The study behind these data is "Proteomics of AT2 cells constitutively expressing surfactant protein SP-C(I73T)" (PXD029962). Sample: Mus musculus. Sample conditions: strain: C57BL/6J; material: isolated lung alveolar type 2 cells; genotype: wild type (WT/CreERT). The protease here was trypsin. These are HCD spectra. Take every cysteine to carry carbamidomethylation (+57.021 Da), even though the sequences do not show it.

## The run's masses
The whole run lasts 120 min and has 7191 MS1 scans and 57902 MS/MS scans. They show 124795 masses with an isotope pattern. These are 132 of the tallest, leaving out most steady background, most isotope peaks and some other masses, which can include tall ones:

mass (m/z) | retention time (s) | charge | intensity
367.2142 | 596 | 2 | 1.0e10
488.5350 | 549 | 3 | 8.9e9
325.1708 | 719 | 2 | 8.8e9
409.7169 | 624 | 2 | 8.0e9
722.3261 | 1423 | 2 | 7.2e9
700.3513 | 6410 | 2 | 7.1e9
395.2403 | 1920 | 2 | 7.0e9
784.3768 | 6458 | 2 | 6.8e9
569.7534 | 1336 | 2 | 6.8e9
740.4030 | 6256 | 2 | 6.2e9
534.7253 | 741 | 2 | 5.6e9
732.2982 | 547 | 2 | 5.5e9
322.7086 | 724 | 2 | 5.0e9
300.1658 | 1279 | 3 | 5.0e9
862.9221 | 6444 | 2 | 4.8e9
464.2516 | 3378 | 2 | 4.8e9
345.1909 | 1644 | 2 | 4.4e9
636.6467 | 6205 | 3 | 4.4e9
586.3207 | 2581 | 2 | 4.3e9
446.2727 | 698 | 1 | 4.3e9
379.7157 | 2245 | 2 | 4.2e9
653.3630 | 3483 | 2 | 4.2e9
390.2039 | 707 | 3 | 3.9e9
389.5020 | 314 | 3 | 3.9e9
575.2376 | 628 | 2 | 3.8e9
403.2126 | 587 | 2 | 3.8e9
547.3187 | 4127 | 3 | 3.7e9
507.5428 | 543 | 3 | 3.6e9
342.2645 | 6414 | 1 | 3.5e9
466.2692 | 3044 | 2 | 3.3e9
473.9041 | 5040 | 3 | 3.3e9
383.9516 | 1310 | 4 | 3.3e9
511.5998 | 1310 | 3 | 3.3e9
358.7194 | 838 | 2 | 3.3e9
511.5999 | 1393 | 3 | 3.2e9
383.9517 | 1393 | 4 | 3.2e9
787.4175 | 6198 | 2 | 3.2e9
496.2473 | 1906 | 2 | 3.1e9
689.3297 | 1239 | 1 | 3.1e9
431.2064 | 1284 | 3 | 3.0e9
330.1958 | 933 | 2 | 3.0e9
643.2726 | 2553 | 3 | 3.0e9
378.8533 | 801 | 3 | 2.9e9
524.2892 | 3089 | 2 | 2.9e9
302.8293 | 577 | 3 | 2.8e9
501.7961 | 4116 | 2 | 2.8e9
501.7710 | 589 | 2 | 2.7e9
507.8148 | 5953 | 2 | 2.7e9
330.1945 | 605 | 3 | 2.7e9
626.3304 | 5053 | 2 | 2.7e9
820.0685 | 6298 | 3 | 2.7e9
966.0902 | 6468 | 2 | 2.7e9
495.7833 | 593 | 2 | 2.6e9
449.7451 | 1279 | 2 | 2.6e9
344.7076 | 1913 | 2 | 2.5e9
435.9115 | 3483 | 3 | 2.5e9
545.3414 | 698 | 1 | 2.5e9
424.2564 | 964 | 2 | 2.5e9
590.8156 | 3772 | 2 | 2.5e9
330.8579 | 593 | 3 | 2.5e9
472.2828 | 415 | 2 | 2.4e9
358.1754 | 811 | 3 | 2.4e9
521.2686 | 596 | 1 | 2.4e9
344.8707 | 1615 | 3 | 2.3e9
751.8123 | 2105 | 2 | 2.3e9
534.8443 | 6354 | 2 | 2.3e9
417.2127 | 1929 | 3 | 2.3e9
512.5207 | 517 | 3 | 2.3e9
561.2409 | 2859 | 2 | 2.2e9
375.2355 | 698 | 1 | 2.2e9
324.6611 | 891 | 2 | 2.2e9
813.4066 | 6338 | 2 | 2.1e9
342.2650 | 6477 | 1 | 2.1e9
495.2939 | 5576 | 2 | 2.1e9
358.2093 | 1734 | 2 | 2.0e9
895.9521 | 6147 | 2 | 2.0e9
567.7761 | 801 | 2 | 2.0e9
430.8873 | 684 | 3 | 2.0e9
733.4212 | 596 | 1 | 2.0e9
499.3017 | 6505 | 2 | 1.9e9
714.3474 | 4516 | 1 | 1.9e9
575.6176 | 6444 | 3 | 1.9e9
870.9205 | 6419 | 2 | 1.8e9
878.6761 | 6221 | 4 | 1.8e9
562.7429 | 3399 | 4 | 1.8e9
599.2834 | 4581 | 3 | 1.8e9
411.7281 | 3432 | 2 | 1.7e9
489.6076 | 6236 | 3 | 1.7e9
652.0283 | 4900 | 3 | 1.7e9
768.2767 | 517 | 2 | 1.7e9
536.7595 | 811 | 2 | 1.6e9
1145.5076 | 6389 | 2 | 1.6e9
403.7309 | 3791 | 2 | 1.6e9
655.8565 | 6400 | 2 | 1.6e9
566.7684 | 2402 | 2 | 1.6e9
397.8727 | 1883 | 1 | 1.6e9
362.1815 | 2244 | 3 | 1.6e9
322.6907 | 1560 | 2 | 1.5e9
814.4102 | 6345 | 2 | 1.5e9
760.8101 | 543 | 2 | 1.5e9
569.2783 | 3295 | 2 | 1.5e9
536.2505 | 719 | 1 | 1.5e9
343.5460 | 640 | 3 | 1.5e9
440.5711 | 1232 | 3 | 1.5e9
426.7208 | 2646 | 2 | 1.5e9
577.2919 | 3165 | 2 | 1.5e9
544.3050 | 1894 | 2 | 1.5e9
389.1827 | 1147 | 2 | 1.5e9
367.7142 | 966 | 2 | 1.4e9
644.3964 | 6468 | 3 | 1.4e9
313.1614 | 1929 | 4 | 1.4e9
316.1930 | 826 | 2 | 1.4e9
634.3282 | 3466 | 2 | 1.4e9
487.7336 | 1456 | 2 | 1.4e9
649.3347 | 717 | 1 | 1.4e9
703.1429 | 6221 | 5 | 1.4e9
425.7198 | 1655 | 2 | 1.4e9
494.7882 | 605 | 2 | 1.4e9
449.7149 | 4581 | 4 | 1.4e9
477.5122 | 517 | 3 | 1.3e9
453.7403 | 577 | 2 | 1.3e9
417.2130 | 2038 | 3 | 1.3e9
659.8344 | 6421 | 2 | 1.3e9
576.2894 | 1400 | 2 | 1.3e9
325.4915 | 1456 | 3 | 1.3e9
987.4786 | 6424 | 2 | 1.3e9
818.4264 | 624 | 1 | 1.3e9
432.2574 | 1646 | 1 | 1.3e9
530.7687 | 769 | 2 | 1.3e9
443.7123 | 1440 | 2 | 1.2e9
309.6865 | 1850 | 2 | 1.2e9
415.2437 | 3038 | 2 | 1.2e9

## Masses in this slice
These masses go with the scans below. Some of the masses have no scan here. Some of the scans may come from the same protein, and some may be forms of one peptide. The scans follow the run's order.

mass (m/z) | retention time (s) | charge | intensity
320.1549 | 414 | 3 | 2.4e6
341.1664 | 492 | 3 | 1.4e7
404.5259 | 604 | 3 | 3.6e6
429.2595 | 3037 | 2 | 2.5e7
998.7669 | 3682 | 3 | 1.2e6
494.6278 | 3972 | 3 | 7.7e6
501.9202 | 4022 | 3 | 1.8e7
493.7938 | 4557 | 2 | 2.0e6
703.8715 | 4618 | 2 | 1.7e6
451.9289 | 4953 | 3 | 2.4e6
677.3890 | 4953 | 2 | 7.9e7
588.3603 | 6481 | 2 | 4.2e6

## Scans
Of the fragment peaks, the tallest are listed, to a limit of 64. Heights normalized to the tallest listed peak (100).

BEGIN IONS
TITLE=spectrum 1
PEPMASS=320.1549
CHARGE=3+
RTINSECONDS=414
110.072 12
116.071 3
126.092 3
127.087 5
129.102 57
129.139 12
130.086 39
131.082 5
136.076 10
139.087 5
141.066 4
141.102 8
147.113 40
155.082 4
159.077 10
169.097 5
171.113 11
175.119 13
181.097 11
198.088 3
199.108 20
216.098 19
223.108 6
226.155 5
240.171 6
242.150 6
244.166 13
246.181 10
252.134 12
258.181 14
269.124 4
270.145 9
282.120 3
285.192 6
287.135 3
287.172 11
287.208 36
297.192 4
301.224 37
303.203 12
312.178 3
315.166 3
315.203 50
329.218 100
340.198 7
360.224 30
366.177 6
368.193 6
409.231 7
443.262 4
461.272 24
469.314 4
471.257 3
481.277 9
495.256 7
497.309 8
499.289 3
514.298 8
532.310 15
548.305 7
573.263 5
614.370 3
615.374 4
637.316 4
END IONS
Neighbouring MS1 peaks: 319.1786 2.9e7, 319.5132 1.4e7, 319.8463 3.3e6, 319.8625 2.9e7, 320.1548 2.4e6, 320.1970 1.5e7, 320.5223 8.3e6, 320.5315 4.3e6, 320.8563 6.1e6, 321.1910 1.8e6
Peak labels:
y1 175.119
y2 312.178
y3 409.231
y5 637.316
b2 159.077
b2-H2O 141.066
a2 131.082
immonium H 110.072
immonium Y 136.076
Sequence: ASYNNPHR
Estimated confidence: 0.90

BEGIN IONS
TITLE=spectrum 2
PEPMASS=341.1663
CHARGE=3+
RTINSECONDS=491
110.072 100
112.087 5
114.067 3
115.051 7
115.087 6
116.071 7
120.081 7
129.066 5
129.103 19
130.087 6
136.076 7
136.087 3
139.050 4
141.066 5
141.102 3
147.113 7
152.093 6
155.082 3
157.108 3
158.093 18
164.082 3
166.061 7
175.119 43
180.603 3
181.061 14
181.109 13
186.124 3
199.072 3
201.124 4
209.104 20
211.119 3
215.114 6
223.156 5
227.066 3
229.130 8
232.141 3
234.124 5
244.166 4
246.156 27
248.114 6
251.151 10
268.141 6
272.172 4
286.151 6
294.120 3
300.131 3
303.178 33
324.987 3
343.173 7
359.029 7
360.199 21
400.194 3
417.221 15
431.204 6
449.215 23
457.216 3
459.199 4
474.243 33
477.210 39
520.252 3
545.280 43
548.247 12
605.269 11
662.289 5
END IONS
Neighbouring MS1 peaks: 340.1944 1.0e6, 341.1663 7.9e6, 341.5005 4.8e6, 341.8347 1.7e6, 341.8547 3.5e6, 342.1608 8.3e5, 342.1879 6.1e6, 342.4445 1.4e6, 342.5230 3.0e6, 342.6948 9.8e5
Peak labels:
y1 175.119
y3 417.221
y4 545.280
b2 227.066
b4 477.210
b5 605.269
y1-H2O 157.108
y1-NH3 158.093
y3-NH3 400.194
b4-H2O 459.199
a2 199.072
a4 449.215
immonium H 110.072
immonium R-NH3 112.087
Sequence: (pyro)-QDLHQQNR
Estimated confidence: 0.60
Could also be: (pyro)-QDLHQNQR - 0.30

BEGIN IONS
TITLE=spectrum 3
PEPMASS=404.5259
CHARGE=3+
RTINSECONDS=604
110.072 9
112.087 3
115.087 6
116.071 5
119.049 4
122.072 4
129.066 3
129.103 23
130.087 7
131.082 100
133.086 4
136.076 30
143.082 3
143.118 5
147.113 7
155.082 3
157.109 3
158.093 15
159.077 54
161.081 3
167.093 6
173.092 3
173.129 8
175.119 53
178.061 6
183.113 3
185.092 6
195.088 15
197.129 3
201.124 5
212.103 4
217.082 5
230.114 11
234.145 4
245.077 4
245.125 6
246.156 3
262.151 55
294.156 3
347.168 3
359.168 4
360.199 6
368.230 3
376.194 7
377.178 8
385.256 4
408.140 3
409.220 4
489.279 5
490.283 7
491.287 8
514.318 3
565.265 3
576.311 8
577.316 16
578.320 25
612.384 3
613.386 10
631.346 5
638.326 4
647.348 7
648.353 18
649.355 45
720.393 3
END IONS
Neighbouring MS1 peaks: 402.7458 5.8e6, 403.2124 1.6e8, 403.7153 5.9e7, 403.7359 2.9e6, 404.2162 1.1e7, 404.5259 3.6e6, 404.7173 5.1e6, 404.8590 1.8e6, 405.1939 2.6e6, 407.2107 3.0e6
Peak labels: nothing assigned
Sequence: unidentified
A peptide near this m/z would explain some peaks: SAASLNSR [z=2] - b2 159.077, y1 175.119, b3 230.114, y2 262.151, y3 376.194, y4 489.279, y5 576.311, y6 647.348

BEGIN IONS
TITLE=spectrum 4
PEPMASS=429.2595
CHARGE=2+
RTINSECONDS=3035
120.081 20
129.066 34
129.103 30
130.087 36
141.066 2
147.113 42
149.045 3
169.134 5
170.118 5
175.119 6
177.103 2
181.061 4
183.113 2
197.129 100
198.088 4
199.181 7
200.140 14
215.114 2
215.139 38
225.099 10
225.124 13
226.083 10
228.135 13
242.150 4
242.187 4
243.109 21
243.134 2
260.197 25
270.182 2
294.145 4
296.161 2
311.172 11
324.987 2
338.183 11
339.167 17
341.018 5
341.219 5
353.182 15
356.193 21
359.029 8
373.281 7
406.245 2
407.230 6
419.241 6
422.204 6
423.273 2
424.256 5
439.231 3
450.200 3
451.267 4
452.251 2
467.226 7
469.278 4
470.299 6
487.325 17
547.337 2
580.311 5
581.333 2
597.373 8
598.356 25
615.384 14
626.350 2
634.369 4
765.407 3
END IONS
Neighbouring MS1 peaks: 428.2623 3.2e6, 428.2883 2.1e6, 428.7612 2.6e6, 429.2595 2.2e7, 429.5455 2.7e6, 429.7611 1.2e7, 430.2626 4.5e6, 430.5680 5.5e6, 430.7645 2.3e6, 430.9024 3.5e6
Peak labels:
y1 147.113
y2 260.197
y3 373.281
y4 487.325
y5 615.384
b2 243.134
y1-H2O 129.103
y1-NH3 130.087
y2-H2O 242.187
y4-NH3 470.299
y5-NH3 598.356
b2-H2O 225.124
b3-H2O 353.182
b4-H2O 467.226
b5-H2O 580.311
a2 215.139
internal NLI 341.219
internal IQN 356.193
internal IQNL 469.278
Sequence: EIQNLIK
Estimated confidence: 0.99

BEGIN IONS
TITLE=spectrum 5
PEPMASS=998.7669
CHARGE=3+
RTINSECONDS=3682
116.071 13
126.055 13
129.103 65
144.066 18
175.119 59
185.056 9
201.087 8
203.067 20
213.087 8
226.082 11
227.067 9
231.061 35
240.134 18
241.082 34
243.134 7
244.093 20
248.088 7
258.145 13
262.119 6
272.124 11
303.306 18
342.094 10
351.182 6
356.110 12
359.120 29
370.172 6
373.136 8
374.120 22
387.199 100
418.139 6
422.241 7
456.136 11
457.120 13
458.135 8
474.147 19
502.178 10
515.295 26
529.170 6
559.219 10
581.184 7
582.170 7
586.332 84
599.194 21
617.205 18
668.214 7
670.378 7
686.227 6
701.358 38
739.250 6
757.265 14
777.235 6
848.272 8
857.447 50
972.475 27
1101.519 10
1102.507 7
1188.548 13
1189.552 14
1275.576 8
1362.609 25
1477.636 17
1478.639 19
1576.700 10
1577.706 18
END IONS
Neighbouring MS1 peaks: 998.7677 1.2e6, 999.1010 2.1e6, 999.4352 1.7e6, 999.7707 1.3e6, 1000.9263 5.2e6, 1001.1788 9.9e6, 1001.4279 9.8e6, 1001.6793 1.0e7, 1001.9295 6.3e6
Peak labels:
y1 175.119
y3 387.199
y4 515.295
y5 586.332
y6 701.358
y6²⁺ 351.182
y8 857.447
y9 972.475
y10 1101.519
y11 1188.548
y12 1275.576
y13 1362.609
y14 1477.636
y15 1576.700
y22²⁺ 1189.552
b1 144.066
b3 374.120
b4 502.178
b5 617.205
b6 777.235
b7 848.272
y3-NH3 370.172
b2-H2O 241.082
b3-H2O 356.110
b5-H2O 599.194
a1 116.071
internal DS-H2O 185.056
internal AE 201.087
internal DS 203.067
internal PD 213.087
internal DD 231.061
internal EK-H2O 240.134
internal EL 243.134
internal DQ 244.093
internal EK 258.145
internal AAE 272.124
internal DDQ 359.120
internal DCAA 418.139
internal DDQD 474.147
y14 isotope 1478.639
y15 isotope 1577.706
Sequence: (ac)-TDDQDCAAELEKVDSSSEDGVDAKPDR
Estimated confidence: 0.99

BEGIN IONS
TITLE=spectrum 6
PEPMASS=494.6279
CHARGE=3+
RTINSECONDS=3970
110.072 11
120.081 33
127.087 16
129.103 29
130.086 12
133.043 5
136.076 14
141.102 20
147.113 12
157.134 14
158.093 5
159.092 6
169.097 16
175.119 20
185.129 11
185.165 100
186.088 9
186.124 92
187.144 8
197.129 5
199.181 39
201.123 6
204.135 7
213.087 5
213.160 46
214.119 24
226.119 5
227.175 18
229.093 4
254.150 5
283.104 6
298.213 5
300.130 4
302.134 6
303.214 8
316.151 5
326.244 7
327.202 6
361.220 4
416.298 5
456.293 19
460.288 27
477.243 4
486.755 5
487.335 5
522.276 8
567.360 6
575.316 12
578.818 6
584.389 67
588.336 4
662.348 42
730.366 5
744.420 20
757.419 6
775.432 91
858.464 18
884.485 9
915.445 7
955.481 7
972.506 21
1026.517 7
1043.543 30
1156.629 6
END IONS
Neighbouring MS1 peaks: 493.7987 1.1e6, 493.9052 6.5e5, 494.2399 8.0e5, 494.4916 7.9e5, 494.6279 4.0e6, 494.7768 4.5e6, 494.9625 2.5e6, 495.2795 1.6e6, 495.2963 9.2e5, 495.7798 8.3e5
Peak labels:
y1 147.113
y2 303.214
y3 416.298
y4 487.335
y5 584.389
y6 744.420
y7 858.464
y8 972.506
y8²⁺ 486.755
y9 1043.543
y9²⁺ 522.276
y10 1156.629
y10²⁺ 578.818
b2 213.160
b3 326.244
y1-H2O 129.103
y1-NH3 130.086
y5-NH3 567.360
y8-NH3 955.481
y9-NH3 1026.517
a2 185.165
internal ILA 298.213
internal ANN 300.130
immonium C(cam) 133.043
Sequence: LVILANNCPALRK
Estimated confidence: 0.99
Further peaks fit a co-eluting peptide: NVLSDVVSR [z=2] - y1 175.119, b2 214.119, b3 327.202, y3 361.220, y4 460.288, y5 575.316, y6 662.348, y7 775.432

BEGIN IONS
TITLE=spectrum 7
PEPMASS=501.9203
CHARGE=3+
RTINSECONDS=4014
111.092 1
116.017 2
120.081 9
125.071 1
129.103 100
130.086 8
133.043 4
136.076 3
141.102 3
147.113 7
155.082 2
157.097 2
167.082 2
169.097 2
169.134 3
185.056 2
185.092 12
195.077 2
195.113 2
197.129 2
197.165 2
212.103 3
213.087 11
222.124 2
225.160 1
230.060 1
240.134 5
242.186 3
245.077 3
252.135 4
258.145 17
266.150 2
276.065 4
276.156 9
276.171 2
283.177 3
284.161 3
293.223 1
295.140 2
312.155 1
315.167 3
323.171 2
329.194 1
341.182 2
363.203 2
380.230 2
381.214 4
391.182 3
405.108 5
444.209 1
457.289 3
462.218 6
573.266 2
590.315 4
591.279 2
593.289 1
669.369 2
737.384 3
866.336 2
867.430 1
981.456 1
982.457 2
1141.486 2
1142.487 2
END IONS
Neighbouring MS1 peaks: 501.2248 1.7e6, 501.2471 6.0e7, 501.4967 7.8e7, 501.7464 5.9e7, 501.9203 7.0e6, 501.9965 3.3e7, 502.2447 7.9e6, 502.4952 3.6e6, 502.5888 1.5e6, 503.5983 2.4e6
Peak labels:
y3 329.194
y4 457.289
y6 669.369
immonium F 120.081
immonium Y 136.076
Sequence: YPGMPAFAPDKPGR
Estimated confidence: 0.60
Could also be: ENHSNYRTLLEK - 0.05; none of these - 0.35

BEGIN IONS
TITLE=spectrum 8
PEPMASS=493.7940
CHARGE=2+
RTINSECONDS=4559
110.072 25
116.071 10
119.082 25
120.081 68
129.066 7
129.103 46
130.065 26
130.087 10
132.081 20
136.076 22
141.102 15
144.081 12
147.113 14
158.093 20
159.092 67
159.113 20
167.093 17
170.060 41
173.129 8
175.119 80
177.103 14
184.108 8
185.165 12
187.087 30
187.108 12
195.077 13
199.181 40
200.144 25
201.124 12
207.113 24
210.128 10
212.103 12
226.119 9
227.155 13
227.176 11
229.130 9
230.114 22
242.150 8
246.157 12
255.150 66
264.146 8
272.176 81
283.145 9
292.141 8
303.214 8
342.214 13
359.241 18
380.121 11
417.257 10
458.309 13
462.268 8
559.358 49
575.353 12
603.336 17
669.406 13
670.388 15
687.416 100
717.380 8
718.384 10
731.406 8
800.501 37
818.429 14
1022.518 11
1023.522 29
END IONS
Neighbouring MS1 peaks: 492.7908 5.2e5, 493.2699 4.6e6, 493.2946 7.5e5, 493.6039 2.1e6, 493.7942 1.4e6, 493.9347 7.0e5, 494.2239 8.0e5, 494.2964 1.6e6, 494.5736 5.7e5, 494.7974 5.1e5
Peak labels:
y1 175.119
y2 246.157
y3 359.241
y4 458.309
y5 559.358
y6 687.416
y7 800.501
y1-NH3 158.093
y2-NH3 229.130
y3-NH3 342.214
y6-H2O 669.406
y6-NH3 670.388
a2 272.176
immonium W 159.092
Sequence: WIQTVLAR
Estimated confidence: 0.99

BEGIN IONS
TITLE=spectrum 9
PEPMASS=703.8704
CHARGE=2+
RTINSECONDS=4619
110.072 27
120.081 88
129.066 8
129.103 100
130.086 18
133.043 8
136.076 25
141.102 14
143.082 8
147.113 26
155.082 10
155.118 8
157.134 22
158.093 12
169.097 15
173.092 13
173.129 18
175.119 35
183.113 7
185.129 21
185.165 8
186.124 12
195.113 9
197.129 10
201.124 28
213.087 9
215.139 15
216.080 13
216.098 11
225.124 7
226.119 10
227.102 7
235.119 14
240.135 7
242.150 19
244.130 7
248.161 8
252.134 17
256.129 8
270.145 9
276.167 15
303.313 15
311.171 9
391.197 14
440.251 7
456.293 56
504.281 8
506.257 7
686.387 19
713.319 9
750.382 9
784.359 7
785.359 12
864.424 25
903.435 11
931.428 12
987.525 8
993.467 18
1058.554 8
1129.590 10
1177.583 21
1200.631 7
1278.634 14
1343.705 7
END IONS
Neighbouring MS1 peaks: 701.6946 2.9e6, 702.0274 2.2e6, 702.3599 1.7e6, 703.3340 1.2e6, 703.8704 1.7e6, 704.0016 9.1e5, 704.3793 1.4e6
Peak labels:
y1 175.119
y2 276.167
y4 506.257
y6 750.382
y7 864.424
y8 993.467
y10 1177.583
y11 1278.634
y1-NH3 158.093
Sequence: KTALENMLTETR
Estimated confidence: 0.90

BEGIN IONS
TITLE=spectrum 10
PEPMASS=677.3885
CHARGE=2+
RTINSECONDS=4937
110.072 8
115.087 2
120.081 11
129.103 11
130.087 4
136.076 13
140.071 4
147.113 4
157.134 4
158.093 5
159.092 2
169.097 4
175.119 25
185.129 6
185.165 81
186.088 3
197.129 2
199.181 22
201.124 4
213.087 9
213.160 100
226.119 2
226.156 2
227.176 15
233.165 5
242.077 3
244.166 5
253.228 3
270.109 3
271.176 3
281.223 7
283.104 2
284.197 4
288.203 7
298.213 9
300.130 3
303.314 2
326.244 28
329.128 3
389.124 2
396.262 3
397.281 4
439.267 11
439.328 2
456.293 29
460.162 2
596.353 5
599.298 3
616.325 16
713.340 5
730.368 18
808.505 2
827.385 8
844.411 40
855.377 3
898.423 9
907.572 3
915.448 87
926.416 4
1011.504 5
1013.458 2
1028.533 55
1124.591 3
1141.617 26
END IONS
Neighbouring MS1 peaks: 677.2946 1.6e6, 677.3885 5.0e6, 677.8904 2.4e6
Against scan 6, this peptide measures about 128.10 Da lighter. Recurring here: that scan's b2 and b3. Moved by the same mass: that scan's y2 to 175.119 (y1 here), y3 to 288.203 (y2 here), y5 to 456.293 (y4 here), y6 to 616.325 (y5 here), y7 to 730.368 (y6 here).
Peak labels:
y1 175.119
y2 288.203
y4 456.293
y5 616.325
y6 730.368
y7 844.411
y8 915.448
y9 1028.533
y10 1141.617
b2 213.160
b3 326.244
b4 439.328
y1-NH3 158.093
y2-NH3 271.176
y4-NH3 439.267
y5-NH3 599.298
y6-NH3 713.340
y7-NH3 827.385
y8-NH3 898.423
y9-NH3 1011.504
y10-NH3 1124.591
a2 185.165
internal LA-CO 157.134
internal PA 169.097
internal LA 185.129
internal AN 186.088
internal IL-CO 199.181
internal IL 227.176
internal ILA 298.213
internal ANN 300.130
internal CPA 329.128
internal NNC 389.124
internal VILA 397.281
internal ANNC 460.162
Sequence: LVILANNCPALR
Estimated confidence: 0.99

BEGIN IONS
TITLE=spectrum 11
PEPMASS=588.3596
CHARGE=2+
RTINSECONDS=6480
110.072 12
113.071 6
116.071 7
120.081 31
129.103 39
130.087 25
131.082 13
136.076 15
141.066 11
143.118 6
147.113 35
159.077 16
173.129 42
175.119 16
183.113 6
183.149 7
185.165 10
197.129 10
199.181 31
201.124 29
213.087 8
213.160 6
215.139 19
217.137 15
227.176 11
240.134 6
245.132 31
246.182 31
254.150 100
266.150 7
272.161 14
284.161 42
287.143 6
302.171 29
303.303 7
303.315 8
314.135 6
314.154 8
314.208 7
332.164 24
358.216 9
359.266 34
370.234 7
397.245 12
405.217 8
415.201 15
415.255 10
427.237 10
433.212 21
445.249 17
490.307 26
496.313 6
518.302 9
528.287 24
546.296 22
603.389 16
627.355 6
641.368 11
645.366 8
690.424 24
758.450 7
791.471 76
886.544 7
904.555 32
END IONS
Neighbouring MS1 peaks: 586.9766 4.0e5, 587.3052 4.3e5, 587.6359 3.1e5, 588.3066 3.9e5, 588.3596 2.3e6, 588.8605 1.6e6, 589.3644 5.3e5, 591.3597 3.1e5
Peak labels:
y1 147.113
y2 246.182
y3 359.266
y4 490.307
y5 603.389
y6 690.424
y7 791.471
y8 904.555
b2 159.077
b3 272.161
y1-H2O 129.103
y1-NH3 130.087
y8-H2O 886.544
b2-H2O 141.066
b3-H2O 254.150
a2 131.082
internal LTS-H2O 284.161
internal LTS 302.171
internal SLM-H2O 314.154
internal SLL 314.208
internal SLM 332.164
internal LML 358.216
internal SLLT 415.255
internal TSLM 433.212
internal SLML 445.249
Sequence: ASLLTSLMLVK
Estimated confidence: 0.99

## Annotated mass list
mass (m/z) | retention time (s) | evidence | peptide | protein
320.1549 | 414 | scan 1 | ASYNNPHR | Rad23a
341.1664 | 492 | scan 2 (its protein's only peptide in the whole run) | (pyro)-QDLHQQNR (uncertain) | Emp2, if the peptide is right (rests on one peptide)
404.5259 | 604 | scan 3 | unknown | -
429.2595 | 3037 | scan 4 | EIQNLIK | Isoc1
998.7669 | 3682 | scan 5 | (ac)-TDDQDCAAELEKVDSSSEDGVDAKPDR | Casp7
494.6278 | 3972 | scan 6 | LVILANNCPALRK | Rpl30
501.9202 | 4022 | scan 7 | YPGMPAFAPDKPGR (uncertain) | Pon3, if the peptide is right
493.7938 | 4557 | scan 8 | WIQTVLAR | Ubr1
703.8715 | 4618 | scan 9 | KTALENMLTETR | Krt23 (or a close relative), a contaminant
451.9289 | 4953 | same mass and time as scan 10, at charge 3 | LVILANNCPALR | Rpl30
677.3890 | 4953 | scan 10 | LVILANNCPALR | Rpl30
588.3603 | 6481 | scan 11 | ASLLTSLMLVK | Rsph9

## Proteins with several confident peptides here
- Scans 6 and 10: 2 peptides of Large ribosomal subunit protein eL30 (Rpl30, P62889). These scans cover residues 45-57 of its 115 residues.